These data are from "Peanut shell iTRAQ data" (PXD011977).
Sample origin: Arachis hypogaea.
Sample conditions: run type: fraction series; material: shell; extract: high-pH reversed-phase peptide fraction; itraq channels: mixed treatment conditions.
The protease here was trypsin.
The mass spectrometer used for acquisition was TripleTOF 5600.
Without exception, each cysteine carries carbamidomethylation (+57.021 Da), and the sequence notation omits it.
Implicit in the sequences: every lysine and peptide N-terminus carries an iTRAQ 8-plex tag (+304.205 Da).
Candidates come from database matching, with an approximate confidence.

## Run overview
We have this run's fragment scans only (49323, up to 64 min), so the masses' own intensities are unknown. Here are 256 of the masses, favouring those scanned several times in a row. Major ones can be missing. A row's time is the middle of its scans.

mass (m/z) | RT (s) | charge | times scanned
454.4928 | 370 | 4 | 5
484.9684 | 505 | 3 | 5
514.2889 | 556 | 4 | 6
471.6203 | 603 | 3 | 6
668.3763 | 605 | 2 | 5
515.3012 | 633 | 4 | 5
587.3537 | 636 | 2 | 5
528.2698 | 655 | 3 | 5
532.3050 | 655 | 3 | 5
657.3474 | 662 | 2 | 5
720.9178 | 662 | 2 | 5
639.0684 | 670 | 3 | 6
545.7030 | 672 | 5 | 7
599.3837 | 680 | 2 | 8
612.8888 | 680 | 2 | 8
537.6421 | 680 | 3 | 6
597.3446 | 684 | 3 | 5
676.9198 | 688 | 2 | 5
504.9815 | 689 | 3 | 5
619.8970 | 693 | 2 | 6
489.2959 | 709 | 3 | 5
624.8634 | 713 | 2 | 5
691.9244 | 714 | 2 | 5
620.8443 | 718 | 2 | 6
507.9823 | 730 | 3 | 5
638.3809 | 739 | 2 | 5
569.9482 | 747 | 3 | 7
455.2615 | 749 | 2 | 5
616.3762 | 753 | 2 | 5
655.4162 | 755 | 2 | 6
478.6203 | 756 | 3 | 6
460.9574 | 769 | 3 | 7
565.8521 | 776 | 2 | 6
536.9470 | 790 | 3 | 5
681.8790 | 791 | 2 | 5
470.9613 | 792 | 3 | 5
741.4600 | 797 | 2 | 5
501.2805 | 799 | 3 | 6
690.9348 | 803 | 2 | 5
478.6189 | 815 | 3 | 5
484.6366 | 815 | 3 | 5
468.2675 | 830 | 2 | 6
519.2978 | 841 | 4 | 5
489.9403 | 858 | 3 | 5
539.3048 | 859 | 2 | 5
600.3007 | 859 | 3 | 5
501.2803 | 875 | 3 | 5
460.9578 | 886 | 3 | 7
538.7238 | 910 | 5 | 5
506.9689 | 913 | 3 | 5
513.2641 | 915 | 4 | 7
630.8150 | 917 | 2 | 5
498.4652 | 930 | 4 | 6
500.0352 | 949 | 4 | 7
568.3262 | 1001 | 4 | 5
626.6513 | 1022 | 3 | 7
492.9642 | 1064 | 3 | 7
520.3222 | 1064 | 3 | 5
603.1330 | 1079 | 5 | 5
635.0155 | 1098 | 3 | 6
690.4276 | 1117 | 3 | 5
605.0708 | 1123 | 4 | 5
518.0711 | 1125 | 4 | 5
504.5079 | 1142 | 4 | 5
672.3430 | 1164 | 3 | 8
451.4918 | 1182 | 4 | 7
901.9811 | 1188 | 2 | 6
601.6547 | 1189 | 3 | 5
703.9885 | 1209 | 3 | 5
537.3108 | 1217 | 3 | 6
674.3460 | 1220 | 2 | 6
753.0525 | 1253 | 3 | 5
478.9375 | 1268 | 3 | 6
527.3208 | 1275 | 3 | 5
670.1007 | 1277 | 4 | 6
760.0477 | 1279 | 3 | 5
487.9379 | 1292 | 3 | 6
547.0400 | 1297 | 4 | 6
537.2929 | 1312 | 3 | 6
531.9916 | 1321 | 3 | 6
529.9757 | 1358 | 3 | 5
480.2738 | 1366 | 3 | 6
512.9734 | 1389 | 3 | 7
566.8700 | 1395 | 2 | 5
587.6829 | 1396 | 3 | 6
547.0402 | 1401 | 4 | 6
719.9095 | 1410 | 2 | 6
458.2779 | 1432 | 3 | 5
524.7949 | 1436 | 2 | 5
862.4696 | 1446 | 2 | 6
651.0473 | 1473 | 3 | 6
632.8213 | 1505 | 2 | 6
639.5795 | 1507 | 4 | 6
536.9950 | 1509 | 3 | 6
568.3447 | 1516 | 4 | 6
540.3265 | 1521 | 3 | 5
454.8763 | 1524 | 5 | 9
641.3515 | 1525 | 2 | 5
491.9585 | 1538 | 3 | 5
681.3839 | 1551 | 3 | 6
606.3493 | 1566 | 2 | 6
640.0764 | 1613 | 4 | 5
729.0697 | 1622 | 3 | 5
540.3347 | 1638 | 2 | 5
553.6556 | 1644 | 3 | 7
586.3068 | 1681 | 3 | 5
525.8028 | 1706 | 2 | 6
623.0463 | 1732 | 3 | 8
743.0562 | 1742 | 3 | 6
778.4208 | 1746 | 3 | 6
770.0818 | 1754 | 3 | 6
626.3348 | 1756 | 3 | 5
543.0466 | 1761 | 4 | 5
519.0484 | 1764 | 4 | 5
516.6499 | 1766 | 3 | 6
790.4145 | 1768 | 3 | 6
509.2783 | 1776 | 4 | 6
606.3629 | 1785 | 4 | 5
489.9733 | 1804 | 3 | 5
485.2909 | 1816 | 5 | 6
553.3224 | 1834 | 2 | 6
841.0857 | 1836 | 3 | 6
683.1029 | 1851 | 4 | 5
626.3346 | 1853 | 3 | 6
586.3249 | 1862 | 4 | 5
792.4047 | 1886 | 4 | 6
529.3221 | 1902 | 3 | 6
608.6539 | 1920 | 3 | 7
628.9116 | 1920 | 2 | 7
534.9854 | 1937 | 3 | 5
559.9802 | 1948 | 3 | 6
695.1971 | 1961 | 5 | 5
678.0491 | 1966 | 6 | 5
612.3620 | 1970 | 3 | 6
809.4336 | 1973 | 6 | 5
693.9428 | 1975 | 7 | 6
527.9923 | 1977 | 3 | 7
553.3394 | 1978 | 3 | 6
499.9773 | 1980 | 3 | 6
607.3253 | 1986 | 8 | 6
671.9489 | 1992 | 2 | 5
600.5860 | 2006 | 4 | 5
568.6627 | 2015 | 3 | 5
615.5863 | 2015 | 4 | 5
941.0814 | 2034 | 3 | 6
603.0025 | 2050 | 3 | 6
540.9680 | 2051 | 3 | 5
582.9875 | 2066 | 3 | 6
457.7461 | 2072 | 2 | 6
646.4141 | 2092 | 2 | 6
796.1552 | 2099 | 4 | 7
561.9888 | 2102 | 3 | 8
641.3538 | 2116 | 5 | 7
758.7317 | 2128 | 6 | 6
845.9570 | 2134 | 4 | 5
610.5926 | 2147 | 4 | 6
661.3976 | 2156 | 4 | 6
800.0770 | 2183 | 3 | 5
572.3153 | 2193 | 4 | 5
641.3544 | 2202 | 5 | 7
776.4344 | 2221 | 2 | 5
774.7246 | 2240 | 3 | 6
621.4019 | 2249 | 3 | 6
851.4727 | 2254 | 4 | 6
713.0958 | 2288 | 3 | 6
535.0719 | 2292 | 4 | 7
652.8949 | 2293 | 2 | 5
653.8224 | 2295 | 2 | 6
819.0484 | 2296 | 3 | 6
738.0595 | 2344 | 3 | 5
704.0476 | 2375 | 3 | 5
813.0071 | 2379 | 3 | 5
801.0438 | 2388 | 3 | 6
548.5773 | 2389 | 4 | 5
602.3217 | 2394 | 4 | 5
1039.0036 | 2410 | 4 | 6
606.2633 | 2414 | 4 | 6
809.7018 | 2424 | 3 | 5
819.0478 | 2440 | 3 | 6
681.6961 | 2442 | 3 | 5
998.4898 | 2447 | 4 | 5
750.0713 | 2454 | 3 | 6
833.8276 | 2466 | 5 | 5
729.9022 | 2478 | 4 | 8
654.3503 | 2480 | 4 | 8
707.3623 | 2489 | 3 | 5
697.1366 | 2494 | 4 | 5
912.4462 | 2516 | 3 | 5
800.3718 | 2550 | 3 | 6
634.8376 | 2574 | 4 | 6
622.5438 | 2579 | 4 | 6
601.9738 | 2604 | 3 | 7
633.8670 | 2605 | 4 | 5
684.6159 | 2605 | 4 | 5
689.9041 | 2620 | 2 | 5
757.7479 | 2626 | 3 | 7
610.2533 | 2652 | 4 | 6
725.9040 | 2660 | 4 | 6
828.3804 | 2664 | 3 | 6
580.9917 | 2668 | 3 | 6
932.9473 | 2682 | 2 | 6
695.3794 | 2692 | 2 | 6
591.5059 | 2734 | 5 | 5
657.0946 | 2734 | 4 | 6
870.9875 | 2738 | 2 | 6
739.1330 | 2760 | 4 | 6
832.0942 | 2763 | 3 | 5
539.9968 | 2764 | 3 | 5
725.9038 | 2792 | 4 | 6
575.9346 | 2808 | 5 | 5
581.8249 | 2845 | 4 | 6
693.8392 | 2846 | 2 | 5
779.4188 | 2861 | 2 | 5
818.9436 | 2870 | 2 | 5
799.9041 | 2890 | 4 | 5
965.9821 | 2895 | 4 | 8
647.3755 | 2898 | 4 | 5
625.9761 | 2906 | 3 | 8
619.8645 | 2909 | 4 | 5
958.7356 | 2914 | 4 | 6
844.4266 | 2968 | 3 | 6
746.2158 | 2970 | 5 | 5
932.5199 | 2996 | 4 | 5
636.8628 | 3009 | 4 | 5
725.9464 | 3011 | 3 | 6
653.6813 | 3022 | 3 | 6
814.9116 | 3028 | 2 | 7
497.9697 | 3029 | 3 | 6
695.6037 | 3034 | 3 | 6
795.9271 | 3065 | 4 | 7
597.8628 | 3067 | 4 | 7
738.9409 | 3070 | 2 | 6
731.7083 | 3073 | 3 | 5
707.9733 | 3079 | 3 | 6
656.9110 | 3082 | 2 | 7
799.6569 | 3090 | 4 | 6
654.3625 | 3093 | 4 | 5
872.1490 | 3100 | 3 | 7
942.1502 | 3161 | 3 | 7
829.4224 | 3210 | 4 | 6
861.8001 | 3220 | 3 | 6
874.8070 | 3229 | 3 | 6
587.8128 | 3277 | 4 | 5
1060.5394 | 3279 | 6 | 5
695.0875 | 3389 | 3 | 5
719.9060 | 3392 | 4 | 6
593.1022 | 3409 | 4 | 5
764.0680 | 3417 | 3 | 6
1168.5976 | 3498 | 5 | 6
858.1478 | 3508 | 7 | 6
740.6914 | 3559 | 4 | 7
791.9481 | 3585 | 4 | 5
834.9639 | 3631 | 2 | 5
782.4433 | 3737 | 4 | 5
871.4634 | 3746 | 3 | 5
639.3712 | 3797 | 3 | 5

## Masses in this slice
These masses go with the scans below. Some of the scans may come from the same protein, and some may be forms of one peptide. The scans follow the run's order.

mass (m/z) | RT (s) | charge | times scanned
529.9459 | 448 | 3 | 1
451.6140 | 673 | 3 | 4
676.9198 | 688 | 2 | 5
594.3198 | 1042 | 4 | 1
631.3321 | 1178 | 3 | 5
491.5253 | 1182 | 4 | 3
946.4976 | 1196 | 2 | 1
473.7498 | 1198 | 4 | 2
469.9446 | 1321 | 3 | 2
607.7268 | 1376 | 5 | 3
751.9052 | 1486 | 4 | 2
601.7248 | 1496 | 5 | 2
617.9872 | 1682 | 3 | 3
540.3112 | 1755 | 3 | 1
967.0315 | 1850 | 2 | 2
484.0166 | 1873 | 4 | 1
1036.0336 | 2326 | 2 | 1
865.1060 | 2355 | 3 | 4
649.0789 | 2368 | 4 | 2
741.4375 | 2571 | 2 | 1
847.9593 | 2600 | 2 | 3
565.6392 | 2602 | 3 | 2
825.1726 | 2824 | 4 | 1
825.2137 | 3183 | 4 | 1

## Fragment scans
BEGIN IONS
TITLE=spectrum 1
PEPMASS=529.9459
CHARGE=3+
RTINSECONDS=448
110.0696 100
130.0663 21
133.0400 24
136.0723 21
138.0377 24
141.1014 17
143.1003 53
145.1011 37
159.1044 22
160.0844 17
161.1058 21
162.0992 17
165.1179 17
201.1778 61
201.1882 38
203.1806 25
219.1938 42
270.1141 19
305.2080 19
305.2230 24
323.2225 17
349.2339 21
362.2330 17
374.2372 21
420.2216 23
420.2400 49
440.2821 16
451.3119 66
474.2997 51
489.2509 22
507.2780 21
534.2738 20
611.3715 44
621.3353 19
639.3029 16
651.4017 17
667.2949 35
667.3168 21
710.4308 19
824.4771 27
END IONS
Peptide: N[Deamidated]SCPNVHSIVR - 0.99
Peak labels: 474.30 (y4); 611.37 (y5); 710.43 (y6); 824.48 (y7); 420.24 (b1); 507.28 (b2); 667.29 (b3); 639.30 (a3); 110.07 (immonium H)

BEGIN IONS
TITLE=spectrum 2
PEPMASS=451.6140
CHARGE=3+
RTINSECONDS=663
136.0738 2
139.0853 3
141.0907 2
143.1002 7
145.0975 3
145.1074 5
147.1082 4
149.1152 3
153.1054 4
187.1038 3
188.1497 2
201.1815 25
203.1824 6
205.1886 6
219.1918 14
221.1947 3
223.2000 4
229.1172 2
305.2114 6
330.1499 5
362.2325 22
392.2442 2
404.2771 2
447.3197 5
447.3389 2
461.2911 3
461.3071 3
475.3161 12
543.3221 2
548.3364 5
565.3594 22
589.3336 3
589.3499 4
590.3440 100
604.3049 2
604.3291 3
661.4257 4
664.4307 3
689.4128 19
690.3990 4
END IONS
Peptide: GLDVVNK - 0.95
Peak labels: 565.36 (y2); 664.43 (y3); 362.23 (b1); 475.32 (b2); 590.34 (b3); 689.41 (b4); 548.34 (y2-NH3); 447.32 (a2); 229.12 (int LD); 305.21 (cleaved tag)

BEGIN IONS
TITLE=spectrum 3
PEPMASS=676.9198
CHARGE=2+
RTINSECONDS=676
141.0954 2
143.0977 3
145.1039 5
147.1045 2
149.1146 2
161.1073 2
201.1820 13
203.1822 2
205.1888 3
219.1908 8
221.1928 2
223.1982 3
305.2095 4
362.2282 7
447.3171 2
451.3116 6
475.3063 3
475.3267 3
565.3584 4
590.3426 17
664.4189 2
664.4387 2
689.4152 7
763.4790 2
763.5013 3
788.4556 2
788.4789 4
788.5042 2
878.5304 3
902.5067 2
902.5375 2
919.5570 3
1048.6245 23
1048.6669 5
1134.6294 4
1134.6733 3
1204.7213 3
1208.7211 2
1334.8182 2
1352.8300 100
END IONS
Same neutral mass as scan 2, in a different charge state and at about the same time. The peaks in common include scan 2's b1, b2, b3, b4, y2 and y3.
Peptide: GLDVVNK - 0.99
Peak labels: 451.31 (y1); 565.36 (y2); 664.44 (y3); 763.50 (y4); 878.53 (y5); 362.23 (b1); 475.33 (b2); 590.34 (b3); 689.42 (b4); 788.48 (b5); 902.54 (b6); 447.32 (a2)

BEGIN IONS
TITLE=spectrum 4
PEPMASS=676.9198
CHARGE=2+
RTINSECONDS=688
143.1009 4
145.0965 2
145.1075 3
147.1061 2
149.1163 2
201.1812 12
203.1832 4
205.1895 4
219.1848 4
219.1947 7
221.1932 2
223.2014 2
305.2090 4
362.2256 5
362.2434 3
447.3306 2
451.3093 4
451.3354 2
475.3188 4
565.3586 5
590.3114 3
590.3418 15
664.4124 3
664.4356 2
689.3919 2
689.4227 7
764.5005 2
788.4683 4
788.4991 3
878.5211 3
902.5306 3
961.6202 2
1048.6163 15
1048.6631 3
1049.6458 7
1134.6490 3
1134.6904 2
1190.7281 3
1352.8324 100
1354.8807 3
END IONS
Same precursor as scan 3 and at about the same time. The peaks in common include that scan's b3, b4, b5, b6, y1, y2, y3 and y5.
Peptide: GLDVVNK - 0.98
Peak labels: 451.31 (y1); 565.36 (y2); 664.44 (y3); 878.52 (y5); 475.32 (b2); 590.34 (b3); 689.42 (b4); 788.47 (b5); 902.53 (b6); 447.33 (a2); 1352.83 (precursor); 305.21 (cleaved tag)

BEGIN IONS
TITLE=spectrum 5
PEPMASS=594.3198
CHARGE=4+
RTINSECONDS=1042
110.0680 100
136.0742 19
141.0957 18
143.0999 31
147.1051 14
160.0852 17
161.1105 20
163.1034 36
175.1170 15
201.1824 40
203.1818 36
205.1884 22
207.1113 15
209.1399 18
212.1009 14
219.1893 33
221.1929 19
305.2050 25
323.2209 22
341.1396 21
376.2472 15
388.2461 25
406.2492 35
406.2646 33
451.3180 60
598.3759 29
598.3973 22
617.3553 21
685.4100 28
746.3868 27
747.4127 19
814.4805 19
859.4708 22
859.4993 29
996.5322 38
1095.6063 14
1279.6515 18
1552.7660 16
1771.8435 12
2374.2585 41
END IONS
Peptide: TPNELHVIDGGDHSFK - 0.99
Peak labels: 451.32 (y1); 598.38 (y2); 685.41 (y3); 1279.65 (y9); 406.26 (b1); 617.36 (b3); 746.39 (b4); 859.47 (b5); 996.53 (b6); 1095.61 (b7); 1552.77 (b12); 341.14 (int PNE); 110.07 (immonium H)

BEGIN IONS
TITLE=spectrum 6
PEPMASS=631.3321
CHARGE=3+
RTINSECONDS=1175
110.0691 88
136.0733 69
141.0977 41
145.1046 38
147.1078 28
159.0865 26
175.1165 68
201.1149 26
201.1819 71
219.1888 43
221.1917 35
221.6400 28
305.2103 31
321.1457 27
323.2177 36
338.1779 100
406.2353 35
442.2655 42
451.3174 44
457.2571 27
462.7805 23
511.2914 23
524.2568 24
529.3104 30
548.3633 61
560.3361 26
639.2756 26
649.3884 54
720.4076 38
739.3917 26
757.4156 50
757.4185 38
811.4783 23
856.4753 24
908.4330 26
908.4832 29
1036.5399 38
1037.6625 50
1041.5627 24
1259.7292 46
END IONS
Peptide: HSIDVGAGVIDADYR - 0.99
Peak labels: 175.12 (y1); 338.18 (y2); 524.26 (y4); 639.28 (y5); 908.43 (y8); 442.27 (b1); 221.64 (b1++); 529.31 (b2); 757.42 (b4); 856.48 (b5); 457.26 (b6++); 1041.56 (b8); 720.41 (b12++); 511.29 (b2-H2O); 739.39 (b4-H2O); 110.07 (immonium H); 136.07 (immonium Y); 305.21 (cleaved tag)

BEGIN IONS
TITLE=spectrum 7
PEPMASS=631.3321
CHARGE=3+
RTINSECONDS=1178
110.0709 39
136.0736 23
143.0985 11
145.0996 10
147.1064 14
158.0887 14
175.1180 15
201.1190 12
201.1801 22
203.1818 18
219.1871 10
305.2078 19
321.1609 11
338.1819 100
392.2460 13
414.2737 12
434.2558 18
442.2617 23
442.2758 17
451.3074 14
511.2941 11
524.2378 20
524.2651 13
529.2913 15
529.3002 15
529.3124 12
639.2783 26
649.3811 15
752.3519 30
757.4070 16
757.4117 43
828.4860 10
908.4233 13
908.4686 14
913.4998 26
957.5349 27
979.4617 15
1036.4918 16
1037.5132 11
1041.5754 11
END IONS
The same precursor as scan 6 and at about the same time. Recurring here: scan 6's b1, b2, b4, b8, y1, y2 and y5.
Peptide: HSIDVGAGVIDADYR - 0.99
Peak labels: 175.12 (y1); 338.18 (y2); 524.24 (y4); 639.28 (y5); 752.35 (y6); 979.46 (y9); 1036.49 (y10); 442.28 (b1); 529.30 (b2); 757.41 (b4); 913.50 (b6); 1041.58 (b8); 158.09 (y1-NH3); 321.16 (y2-NH3); 511.29 (b2-H2O); 414.27 (a1); 110.07 (immonium H); 136.07 (immonium Y)

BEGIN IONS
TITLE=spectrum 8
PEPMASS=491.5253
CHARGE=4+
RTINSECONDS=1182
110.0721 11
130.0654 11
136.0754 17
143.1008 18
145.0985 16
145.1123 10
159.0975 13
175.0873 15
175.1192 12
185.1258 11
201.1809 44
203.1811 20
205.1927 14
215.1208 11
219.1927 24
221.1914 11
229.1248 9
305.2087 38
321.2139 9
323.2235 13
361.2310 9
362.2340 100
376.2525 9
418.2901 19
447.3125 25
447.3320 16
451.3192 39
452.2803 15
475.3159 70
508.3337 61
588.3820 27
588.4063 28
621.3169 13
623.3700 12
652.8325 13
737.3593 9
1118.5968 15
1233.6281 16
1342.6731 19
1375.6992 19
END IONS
Peptide: AVLDHQNNQTSK - 0.40
Peak labels: 451.32 (y1); 1375.70 (y9); 376.25 (b1); 475.32 (b2); 588.41 (b3); 447.33 (a2); 110.07 (immonium H)

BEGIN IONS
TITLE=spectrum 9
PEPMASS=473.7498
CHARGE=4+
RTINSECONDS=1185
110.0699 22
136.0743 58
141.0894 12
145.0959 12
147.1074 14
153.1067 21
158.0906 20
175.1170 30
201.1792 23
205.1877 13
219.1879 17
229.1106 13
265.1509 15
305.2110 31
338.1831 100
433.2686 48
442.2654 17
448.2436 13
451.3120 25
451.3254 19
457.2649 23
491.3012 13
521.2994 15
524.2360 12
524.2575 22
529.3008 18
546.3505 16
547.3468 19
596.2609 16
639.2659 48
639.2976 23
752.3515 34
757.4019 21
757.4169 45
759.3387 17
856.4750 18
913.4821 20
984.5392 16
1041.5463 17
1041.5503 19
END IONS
The same neutral mass as scan 6, at another charge and at about the same time. The peaks in common include that scan's b2, b4, b5, b6++, b8, y1, y2 and y5.
Peptide: HSIDVGAGVIDADYR - 0.99
Peak labels: 175.12 (y1); 338.18 (y2); 524.24 (y4); 639.27 (y5); 752.35 (y6); 442.27 (b1); 529.30 (b2); 265.15 (b2++); 757.42 (b4); 856.48 (b5); 913.48 (b6); 457.26 (b6++); 984.54 (b7); 1041.55 (b8); 158.09 (y1-NH3); 448.24 (b6-H2O++); 110.07 (immonium H); 136.07 (immonium Y); 305.21 (cleaved tag)

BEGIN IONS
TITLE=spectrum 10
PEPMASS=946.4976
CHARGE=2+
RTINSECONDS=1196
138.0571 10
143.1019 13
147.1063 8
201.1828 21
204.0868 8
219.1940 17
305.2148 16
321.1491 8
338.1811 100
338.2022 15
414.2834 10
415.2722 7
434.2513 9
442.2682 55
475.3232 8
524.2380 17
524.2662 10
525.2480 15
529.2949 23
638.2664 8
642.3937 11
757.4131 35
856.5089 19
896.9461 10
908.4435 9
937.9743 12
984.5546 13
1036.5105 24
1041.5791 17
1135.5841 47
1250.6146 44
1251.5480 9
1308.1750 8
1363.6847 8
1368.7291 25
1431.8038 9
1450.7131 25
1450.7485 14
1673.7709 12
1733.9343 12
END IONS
Same neutral mass as scan 6, in a different charge state and at about the same time. Recurring here: scan 6's b1, b4, b8, y2 and y8.
Peptide: HSIDVGAGVIDADYR - 0.99
Peak labels: 338.18 (y2); 524.24 (y4); 908.44 (y8); 1036.51 (y10); 1135.58 (y11); 1250.61 (y12); 1363.68 (y13); 1450.71 (y14); 442.27 (b1); 529.29 (b2); 642.39 (b3); 757.41 (b4); 984.55 (b7); 1041.58 (b8); 1368.73 (b11); 414.28 (a1); 937.97 (precursor-NH3++); 305.21 (cleaved tag)

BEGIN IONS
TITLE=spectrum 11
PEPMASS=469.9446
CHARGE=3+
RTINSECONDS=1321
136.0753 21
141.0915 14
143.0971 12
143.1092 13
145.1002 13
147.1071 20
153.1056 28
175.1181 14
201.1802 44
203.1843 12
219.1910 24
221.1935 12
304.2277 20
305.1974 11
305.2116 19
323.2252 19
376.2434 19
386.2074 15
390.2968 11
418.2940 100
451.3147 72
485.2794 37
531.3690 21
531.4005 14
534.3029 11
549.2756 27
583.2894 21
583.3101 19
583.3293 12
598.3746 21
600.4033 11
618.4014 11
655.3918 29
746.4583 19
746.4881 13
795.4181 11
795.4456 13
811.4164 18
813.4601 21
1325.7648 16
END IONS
Peptide: LISAGIVQM[Oxidation]R - 0.99
Peak labels: 175.12 (y1); 549.28 (y4); 418.29 (b1); 531.37 (b2); 618.40 (b3); 746.46 (b5); 386.21 (y3-CH4SO); 485.28 (y4-CH4SO); 600.40 (b3-H2O); 390.30 (a1); 305.21 (cleaved tag)

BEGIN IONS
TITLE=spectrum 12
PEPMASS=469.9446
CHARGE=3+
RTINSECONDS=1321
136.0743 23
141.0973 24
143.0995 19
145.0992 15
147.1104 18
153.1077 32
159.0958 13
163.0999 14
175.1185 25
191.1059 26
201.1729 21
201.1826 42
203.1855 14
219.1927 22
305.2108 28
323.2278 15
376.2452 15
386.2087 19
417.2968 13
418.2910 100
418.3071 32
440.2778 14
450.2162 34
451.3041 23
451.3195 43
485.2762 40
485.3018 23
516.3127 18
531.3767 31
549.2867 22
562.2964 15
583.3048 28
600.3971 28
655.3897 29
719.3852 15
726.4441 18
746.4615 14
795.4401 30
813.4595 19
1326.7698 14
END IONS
Same precursor as scan 11 and at about the same time. The peaks in common include scan 11's b1, b2, b5, y1 and y4.
Peptide: LISAGIVQM[Oxidation]R - 0.99
Peak labels: 175.12 (y1); 450.22 (y3); 549.29 (y4); 719.39 (y6); 418.29 (b1); 531.38 (b2); 746.46 (b5); 655.39 (y6-CH4SO); 813.46 (y8-CH4SO); 600.40 (b3-H2O); 305.21 (cleaved tag)

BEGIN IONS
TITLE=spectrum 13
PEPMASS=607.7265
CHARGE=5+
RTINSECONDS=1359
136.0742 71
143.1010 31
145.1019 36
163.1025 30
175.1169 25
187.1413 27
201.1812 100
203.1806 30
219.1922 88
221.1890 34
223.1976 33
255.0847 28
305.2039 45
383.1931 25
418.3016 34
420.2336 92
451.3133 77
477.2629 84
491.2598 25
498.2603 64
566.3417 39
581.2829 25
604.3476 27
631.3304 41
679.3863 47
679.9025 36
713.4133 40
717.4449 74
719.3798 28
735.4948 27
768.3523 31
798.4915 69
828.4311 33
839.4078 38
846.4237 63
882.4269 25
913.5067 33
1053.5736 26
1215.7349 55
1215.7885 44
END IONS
Peptide: N[Deamidated]GPGNTLTNLDSSTPDKFDK - 0.90
Peak labels: 451.31 (y1); 566.34 (y2); 713.41 (y3); 679.39 (y6++); 420.23 (b1); 477.26 (b2); 631.33 (b4); 846.42 (b6); 828.43 (b6-H2O)

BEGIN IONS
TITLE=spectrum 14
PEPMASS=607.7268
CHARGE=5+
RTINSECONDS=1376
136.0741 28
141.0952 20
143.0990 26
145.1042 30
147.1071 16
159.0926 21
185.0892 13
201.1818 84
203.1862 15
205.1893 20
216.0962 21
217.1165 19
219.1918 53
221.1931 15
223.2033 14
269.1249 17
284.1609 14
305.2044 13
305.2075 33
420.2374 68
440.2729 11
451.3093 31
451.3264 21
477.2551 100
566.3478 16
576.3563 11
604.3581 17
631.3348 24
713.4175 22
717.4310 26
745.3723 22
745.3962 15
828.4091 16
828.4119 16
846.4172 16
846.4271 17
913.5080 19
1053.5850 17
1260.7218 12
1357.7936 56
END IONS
Same precursor as scan 13 and at about the same time. The peaks in common include that scan's b1, b2, b4, b6, y2 and y3.
Peptide: N[Deamidated]GPGNTLTNLDSSTPDKFDK - 0.99
Peak labels: 451.33 (y1); 566.35 (y2); 713.42 (y3); 1260.72 (y5); 1357.79 (y6); 420.24 (b1); 477.26 (b2); 631.33 (b4); 745.37 (b5); 846.43 (b6); 828.41 (b6-H2O); 269.12 (int PGN)

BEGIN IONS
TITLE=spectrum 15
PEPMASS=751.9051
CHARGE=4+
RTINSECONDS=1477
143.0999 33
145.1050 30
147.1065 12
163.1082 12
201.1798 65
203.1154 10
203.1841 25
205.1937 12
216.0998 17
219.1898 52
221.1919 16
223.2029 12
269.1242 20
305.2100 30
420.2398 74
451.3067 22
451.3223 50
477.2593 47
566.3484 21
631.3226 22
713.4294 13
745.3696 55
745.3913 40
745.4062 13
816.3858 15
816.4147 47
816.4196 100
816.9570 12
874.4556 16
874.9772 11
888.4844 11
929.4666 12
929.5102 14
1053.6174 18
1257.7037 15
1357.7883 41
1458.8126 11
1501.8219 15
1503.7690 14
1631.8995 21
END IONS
Peptide: N[Deamidated]GPGNALTNLDSSTPDKFDK - 0.99
Peak labels: 451.32 (y1); 566.35 (y2); 1357.79 (y6); 1458.81 (y7); 816.96 (y9++); 874.46 (y10++); 420.24 (b1); 477.26 (b2); 745.37 (b5); 816.41 (b6); 929.51 (b7); 269.12 (int PGN); 305.21 (cleaved tag)

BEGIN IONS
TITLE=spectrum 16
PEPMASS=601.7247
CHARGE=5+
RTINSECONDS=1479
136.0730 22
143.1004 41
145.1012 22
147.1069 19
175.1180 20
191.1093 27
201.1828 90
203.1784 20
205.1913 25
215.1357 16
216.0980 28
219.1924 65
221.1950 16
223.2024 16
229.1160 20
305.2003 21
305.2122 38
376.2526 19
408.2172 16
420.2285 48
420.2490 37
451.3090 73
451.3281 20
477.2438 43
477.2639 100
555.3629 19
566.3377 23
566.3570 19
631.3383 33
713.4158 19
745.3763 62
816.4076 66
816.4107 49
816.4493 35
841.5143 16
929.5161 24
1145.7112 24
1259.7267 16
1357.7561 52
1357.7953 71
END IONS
Same neutral mass as scan 15, in a different charge state and at about the same time. Recurring here: scan 15's b2, b5, b6, b7, y2 and y6.
Peptide: N[Deamidated]GPGNALTNLDSSTPDKFDK - 0.85
Peak labels: 566.34 (y2); 713.42 (y3); 1145.71 (y4); 1357.80 (y6); 477.26 (b2); 631.34 (b4); 745.38 (b5); 816.41 (b6); 929.52 (b7); 305.21 (cleaved tag)

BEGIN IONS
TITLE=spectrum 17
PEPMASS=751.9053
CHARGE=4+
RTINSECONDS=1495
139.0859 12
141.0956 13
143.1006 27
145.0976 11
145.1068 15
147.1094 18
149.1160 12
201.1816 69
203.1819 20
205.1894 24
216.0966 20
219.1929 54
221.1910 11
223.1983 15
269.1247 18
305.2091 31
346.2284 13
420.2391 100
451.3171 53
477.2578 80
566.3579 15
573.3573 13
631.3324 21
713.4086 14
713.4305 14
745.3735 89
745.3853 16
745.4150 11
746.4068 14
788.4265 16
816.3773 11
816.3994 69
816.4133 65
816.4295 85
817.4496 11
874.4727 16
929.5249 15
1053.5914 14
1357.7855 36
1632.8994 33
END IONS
The same precursor as scan 15 and at about the same time. Recurring here: scan 15's b1, b2, b5, b6, y1, y6 and y10++.
Peptide: N[Deamidated]GPGNALTNLDSSTPDKFDK - 0.99
Peak labels: 451.32 (y1); 713.41 (y3); 573.36 (y4++); 1357.79 (y6); 1632.90 (y9); 874.47 (y10++); 420.24 (b1); 477.26 (b2); 631.33 (b4); 745.37 (b5); 816.41 (b6); 216.10 (int TN); 269.12 (int PGN); 305.21 (cleaved tag)

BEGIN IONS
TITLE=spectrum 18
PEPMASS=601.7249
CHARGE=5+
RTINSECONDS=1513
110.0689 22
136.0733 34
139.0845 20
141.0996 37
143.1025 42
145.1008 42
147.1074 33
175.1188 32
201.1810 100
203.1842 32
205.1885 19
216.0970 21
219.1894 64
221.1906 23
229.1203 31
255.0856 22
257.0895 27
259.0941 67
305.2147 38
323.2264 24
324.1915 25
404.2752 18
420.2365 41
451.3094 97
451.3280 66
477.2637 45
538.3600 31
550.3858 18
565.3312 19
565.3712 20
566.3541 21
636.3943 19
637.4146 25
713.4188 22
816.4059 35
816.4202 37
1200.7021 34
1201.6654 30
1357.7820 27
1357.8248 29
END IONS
The same precursor as scan 16. Recurring here: that scan's b2, b6, y3 and y6.
Peptide: N[Deamidated]GPGNALTNLDSSTPDKFDK - 0.90
Peak labels: 451.31 (y1); 566.35 (y2); 713.42 (y3); 1357.78 (y6); 420.24 (b1); 477.26 (b2); 816.42 (b6); 305.21 (cleaved tag)

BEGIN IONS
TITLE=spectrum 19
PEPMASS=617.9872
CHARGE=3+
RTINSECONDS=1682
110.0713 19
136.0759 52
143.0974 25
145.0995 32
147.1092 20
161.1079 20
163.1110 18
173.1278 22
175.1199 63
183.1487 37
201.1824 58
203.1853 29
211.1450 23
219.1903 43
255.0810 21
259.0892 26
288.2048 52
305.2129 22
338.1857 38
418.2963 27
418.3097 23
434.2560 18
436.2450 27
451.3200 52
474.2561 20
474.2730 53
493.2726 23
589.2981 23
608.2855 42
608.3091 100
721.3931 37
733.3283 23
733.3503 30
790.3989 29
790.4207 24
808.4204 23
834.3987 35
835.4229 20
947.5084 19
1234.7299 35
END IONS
Peptide: MGDISPLTGSNGEIR selected as M+1 - 0.85
Peak labels: 175.12 (y1); 288.20 (y2); 474.27 (y4); 436.25 (b1); 493.27 (b2); 608.31 (b3); 721.39 (b4); 808.42 (b5); 790.40 (b5-H2O); 305.21 (cleaved tag)

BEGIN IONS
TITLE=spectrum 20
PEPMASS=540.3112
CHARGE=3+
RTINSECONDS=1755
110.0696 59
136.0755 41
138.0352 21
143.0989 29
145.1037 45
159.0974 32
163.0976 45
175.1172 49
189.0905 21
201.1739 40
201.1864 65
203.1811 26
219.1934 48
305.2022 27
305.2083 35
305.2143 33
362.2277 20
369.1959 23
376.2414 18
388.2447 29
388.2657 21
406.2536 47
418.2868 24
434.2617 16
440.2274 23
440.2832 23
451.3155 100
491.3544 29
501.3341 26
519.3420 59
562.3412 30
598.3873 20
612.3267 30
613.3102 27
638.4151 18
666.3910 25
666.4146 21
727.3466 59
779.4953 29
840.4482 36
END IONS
Peptide: TLFLLDTAHQR - 0.99
Peak labels: 175.12 (y1); 612.33 (y5); 727.35 (y6); 840.45 (y7); 406.25 (b1); 519.34 (b2); 666.41 (b3); 779.50 (b4); 501.33 (b2-H2O); 491.35 (a2); 638.42 (a3); 110.07 (immonium H); 305.21 (cleaved tag)

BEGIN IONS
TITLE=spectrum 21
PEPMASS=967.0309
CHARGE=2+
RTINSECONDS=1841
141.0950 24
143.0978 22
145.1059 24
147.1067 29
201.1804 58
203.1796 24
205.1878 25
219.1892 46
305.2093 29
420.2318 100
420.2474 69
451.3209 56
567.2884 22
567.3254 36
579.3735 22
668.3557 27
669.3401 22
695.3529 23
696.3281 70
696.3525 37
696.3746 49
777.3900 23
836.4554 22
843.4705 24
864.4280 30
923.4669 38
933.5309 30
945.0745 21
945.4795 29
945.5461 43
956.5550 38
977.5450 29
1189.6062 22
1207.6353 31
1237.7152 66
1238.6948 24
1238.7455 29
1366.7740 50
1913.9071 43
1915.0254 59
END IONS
Peptide: DFEPAIETFQK - 0.99
Peak labels: 451.32 (y1); 579.37 (y2); 1237.72 (y8); 1366.77 (y9); 420.23 (b1); 696.35 (b3); 864.43 (b5); 1207.64 (b8); 1189.61 (b8-H2O); 668.36 (a3)

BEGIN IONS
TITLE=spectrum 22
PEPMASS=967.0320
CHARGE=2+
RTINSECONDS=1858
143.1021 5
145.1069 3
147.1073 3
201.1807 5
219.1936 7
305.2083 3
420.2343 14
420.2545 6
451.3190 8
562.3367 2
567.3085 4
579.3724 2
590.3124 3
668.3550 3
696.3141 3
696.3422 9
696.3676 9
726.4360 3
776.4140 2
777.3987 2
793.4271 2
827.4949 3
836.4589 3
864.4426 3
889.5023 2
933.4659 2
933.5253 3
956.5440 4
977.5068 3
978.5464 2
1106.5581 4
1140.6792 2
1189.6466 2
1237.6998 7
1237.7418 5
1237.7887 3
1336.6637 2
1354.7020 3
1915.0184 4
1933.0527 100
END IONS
The same precursor as scan 21 and at about the same time. Recurring here: scan 21's b1, b3, b5, y1, y2 and y8.
Peptide: DFEPAIETFQK - 0.99
Peak labels: 451.32 (y1); 579.37 (y2); 726.44 (y3); 827.49 (y4); 956.54 (y5); 1140.68 (y7); 1237.70 (y8); 420.23 (b1); 567.31 (b2); 696.34 (b3); 864.44 (b5); 977.51 (b6); 1106.56 (b7); 1354.70 (b9); 1336.66 (b9-H2O); 668.36 (a3); 1933.05 (precursor)

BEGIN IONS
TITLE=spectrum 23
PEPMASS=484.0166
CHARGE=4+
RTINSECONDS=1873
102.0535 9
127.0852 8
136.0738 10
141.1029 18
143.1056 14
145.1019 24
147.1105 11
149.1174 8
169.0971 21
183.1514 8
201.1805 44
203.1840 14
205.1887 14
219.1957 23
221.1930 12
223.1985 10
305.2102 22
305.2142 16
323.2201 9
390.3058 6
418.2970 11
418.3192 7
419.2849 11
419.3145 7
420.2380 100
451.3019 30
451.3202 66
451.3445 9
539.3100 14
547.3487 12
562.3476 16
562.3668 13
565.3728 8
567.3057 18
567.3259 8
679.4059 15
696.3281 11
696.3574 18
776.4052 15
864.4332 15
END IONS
The same neutral mass as scan 21, in a different charge state. Recurring here: that scan's b1, b3, b5 and y1.
Peptide: DFEPAIETFQK - 0.99
Peak labels: 451.32 (y1); 420.24 (b1); 567.31 (b2); 696.36 (b3); 864.43 (b5); 562.35 (y2-NH3); 539.31 (a2); 102.05 (immonium E); 305.21 (cleaved tag)

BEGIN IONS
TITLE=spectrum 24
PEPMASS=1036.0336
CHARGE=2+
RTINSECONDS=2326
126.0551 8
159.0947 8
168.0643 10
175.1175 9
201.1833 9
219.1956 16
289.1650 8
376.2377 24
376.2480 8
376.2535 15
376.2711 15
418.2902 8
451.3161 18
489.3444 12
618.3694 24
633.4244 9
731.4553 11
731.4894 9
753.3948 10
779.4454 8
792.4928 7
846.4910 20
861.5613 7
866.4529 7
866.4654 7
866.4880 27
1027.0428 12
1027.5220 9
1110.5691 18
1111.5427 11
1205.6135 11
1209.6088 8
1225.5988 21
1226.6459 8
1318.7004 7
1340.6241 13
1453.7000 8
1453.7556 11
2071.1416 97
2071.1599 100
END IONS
Peptide: ALELDDEDISYLTNR - 0.99
Peak labels: 175.12 (y1); 289.17 (y2); 753.39 (y6); 866.47 (y7); 1453.70 (y12); 376.25 (b1); 618.37 (b3); 731.46 (b4); 846.49 (b5); 1027.04 (precursor-H2O++); 1027.52 (precursor-NH3++)

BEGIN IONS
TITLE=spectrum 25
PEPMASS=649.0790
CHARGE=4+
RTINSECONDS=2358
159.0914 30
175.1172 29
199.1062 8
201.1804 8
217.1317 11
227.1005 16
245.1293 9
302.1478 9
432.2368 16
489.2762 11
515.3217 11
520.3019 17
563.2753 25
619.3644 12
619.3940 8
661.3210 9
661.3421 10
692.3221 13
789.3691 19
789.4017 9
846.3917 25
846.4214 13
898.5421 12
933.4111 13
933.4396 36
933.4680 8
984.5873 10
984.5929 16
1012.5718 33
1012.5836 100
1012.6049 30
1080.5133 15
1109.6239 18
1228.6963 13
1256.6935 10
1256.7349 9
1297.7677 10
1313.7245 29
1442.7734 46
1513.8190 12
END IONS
Peptide: ARPPTANPFGEAFSGPEMWAR - 0.99
Peak labels: 175.12 (y1); 432.24 (y3); 563.28 (y4); 692.32 (y5); 789.37 (y6); 846.39 (y7); 933.41 (y8); 1080.51 (y9); 898.54 (b6); 1012.58 (b7); 1109.62 (b8); 1256.69 (b9); 1313.72 (b10); 1442.77 (b11); 1513.82 (b12); 515.32 (b2-NH3); 984.59 (a7); 199.11 (int PT); 217.13 (int PF-CO); 227.10 (int PE); 245.13 (int PF); 302.15 (int PFG); 159.09 (immonium W)

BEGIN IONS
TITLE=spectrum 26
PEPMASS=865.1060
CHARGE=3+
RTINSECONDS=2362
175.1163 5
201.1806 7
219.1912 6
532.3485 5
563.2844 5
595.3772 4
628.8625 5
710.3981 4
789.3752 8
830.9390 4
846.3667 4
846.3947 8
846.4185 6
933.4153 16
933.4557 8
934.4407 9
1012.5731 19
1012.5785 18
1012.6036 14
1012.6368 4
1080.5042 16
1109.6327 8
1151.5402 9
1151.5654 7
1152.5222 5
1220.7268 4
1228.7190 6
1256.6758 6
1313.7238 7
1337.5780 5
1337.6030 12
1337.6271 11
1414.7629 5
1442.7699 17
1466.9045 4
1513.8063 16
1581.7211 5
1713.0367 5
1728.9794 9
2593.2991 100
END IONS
Same neutral mass as scan 25, at another charge and at about the same time. Shared peaks include that scan's b11, b12, y1, y4, y6, y7, y8 and y9.
Peptide: ARPPTANPFGEAFSGPEMWAR - 0.99
Peak labels: 175.12 (y1); 563.28 (y4); 789.38 (y6); 846.39 (y7); 933.42 (y8); 1080.50 (y9); 1151.54 (y10); 1337.60 (y12); 1581.72 (y14); 934.44 (y17++); 532.35 (b2); 1012.58 (b7); 1109.63 (b8); 628.86 (b9++); 1313.72 (b10); 1442.77 (b11); 1513.81 (b12); 830.94 (b13++); 2593.30 (precursor)

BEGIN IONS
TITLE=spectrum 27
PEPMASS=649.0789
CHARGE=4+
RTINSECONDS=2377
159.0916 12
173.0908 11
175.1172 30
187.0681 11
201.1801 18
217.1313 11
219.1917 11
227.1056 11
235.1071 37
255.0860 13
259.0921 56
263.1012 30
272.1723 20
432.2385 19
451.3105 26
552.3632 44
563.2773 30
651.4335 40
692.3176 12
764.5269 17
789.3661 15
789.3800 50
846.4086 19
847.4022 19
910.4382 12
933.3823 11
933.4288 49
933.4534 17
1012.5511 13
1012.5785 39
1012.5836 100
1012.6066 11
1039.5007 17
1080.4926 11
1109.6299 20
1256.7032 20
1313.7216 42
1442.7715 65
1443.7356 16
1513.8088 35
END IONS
Same precursor as scan 25 and at about the same time. Shared peaks include scan 25's y1, y3, y4, y5, y6, y7, y8 and y9.
Peptide: ARPPTANPFGEAFSGPEMWAR - 0.99
Peak labels: 175.12 (y1); 432.24 (y3); 563.28 (y4); 692.32 (y5); 789.37 (y6); 846.41 (y7); 933.43 (y8); 1080.49 (y9); 1012.58 (b7); 1109.63 (b8); 1256.70 (b9); 1313.72 (b10); 1442.77 (b11); 1513.81 (b12); 173.09 (int TA); 235.11 (int FS); 159.09 (immonium W)

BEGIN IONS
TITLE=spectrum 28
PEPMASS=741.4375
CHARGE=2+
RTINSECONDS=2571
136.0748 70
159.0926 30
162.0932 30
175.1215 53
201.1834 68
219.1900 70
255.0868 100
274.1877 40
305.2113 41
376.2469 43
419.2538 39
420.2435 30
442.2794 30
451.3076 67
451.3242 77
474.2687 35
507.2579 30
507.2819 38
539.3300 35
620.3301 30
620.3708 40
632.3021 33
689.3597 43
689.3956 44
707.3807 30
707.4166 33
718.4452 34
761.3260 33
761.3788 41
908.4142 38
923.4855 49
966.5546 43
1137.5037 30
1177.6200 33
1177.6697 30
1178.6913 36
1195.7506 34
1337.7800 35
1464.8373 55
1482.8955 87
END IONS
Peptide: NLSSFLIEVR - 0.75
Peak labels: 175.12 (y1); 274.19 (y2); 419.25 (b1); 966.55 (b6); 305.21 (cleaved tag)

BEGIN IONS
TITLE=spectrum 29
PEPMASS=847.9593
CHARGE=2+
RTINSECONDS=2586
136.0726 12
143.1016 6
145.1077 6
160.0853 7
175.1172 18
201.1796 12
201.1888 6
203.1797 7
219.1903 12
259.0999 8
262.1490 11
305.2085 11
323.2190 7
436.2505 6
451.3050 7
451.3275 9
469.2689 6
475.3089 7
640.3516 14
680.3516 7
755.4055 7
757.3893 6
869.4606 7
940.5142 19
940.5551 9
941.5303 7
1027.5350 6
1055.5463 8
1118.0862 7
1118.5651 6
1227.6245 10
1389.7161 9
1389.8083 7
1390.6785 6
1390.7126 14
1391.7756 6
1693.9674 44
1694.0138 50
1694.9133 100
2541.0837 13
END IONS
Peptide: YATN[Deamidated]AVTSFIFR - 0.70
Peak labels: 175.12 (y1); 940.51 (y8); 1055.55 (y9); 1227.62 (y11); 640.35 (b3); 136.07 (immonium Y); 305.21 (cleaved tag)

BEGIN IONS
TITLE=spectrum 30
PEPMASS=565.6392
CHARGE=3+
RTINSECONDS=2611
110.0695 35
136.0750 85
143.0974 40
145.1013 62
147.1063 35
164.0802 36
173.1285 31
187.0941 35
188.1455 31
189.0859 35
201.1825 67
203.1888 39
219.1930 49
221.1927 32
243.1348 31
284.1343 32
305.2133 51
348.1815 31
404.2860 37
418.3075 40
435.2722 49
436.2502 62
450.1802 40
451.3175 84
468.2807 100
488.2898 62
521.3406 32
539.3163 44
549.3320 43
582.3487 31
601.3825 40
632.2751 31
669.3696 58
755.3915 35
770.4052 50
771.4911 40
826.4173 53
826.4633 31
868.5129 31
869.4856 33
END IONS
Peptide: YATN[Deamidated]AVTSFIFR - 0.98
Peak labels: 435.27 (y3); 582.35 (y4); 669.37 (y5); 770.41 (y6); 869.49 (y7); 468.28 (b1); 539.32 (b2); 755.39 (b4); 826.42 (b5); 136.08 (immonium Y); 305.21 (cleaved tag)

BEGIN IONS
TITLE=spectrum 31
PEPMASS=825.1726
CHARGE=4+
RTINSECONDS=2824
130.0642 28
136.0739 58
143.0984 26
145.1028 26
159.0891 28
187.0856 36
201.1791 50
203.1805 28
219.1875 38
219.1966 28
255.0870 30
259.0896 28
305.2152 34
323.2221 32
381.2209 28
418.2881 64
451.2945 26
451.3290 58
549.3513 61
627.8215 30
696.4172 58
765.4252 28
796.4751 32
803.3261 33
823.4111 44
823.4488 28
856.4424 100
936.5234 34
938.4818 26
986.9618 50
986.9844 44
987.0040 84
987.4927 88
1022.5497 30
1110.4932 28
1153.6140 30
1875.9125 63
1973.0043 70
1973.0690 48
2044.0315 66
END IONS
Peptide: LMFCPSITAPPGLCYDIGRYDDK - 0.90
Peak labels: 451.33 (y1); 1875.91 (y13); 938.48 (y13++); 1973.00 (y14); 986.98 (y14++); 2044.03 (y15); 549.35 (b2); 696.42 (b3); 856.44 (b4); 1153.61 (b7); 136.07 (immonium Y); 305.22 (cleaved tag); 987.49 (y14++ 13C)

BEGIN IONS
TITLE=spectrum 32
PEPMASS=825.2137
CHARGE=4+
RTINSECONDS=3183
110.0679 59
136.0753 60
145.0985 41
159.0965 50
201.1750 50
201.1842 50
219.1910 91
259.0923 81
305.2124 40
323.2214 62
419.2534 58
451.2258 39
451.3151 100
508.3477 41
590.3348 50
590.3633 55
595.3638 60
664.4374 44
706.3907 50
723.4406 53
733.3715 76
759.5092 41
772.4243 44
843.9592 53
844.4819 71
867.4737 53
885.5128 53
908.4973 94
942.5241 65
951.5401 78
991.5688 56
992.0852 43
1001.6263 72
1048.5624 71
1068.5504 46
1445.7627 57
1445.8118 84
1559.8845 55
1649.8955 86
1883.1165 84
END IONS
Peptide: GIN[Deamidated]GAIRDETLLQLTVPTMFVQGSK - 0.75
Peak labels: 451.32 (y1); 595.36 (y3); 723.44 (y4); 590.33 (b3); 1445.81 (b11); 843.96 (b13++); 706.39 (y4-NH3); 951.54 (y6-H2O); 942.52 (b15-NH3++); 991.57 (b16-H2O++); 305.21 (cleaved tag)

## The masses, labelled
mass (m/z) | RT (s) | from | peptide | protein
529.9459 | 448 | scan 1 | N[Deamidated]SCPNVHSIVR | Peroxidase (A0A445DIR8)
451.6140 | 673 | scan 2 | GLDVVNK | Peroxidase (A0A445DIR8)
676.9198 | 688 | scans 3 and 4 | GLDVVNK | Peroxidase (A0A445DIR8)
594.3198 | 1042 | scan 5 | TPNELHVIDGGDHSFK | KANL3/Tex30 alpha/beta hydrolase-like domain-containing protein (A0A444ZZI7)
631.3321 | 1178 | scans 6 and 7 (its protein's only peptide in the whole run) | HSIDVGAGVIDADYR | Deoxyuridine 5'-triphosphate nucleotidohydrolase (A0A445C6R4) (rests on one peptide)
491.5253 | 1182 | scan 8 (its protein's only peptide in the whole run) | AVLDHQNNQTSK (only a guess) | GED domain-containing protein (A0A444XB92), if the peptide is right (rests on one peptide)
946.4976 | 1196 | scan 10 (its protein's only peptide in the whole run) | HSIDVGAGVIDADYR | Deoxyuridine 5'-triphosphate nucleotidohydrolase (A0A445C6R4) (rests on one peptide)
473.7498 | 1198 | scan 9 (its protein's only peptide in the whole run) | HSIDVGAGVIDADYR | Deoxyuridine 5'-triphosphate nucleotidohydrolase (A0A445C6R4) (rests on one peptide)
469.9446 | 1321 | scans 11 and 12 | LISAGIVQM[Oxidation]R | STI1 domain-containing protein (A0A445ER99)
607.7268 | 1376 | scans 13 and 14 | N[Deamidated]GPGNTLTNLDSSTPDKFDK | Peroxidase (A0A445DIR8)
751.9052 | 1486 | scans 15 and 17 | N[Deamidated]GPGNALTNLDSSTPDKFDK | a variant or close relative of Peroxidase (A0A445DIR8)
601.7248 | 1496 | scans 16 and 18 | N[Deamidated]GPGNALTNLDSSTPDKFDK | a variant or close relative of Peroxidase (A0A445DIR8)
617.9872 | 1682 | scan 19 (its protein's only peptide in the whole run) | MGDISPLTGSNGEIR selected as M+1 | Peroxidase (A0A444X4X2) (rests on one peptide)
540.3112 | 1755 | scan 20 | TLFLLDTAHQR | Exportin-4 (A0A445CP27)
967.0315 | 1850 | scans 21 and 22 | DFEPAIETFQK | STI1 domain-containing protein (A0A445ER99)
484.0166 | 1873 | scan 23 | DFEPAIETFQK | STI1 domain-containing protein (A0A445ER99)
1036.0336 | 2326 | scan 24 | ALELDDEDISYLTNR | a variant or close relative of STI1 domain-containing protein (A0A445ER99)
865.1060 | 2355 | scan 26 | ARPPTANPFGEAFSGPEMWAR | STI1 domain-containing protein (A0A445ER99)
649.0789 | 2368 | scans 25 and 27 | ARPPTANPFGEAFSGPEMWAR | STI1 domain-containing protein (A0A445ER99)
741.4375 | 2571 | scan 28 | NLSSFLIEVR (uncertain) | Exportin-4 (A0A445CP27), if the peptide is right
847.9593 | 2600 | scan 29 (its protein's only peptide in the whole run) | YATN[Deamidated]AVTSFIFR (uncertain) | Aspartyl aminopeptidase (A0A445ATI1), if the peptide is right (rests on one peptide)
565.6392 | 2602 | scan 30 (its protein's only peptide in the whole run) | YATN[Deamidated]AVTSFIFR | Aspartyl aminopeptidase (A0A445ATI1) (rests on one peptide)
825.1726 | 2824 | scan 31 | LMFCPSITAPPGLCYDIGRYDDK | Uncharacterized protein (A0A445D4G8)
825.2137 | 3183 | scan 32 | GIN[Deamidated]GAIRDETLLQLTVPTMFVQGSK (uncertain) | KANL3/Tex30 alpha/beta hydrolase-like domain-containing protein (A0A444ZZI7), if the peptide is right

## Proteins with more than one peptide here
- Scans 1, 2, 3, 4, 13, 14, 15, 16, 17 and 18: 4 peptides of Peroxidase (Ahy_A04g020871, A0A445DIR8) or of its close relatives.
- Scans 11, 12, 21, 22, 23, 24, 25, 26 and 27: 4 peptides of STI1 domain-containing protein (Ahy_A01g002740, A0A445ER99) or of its close relatives.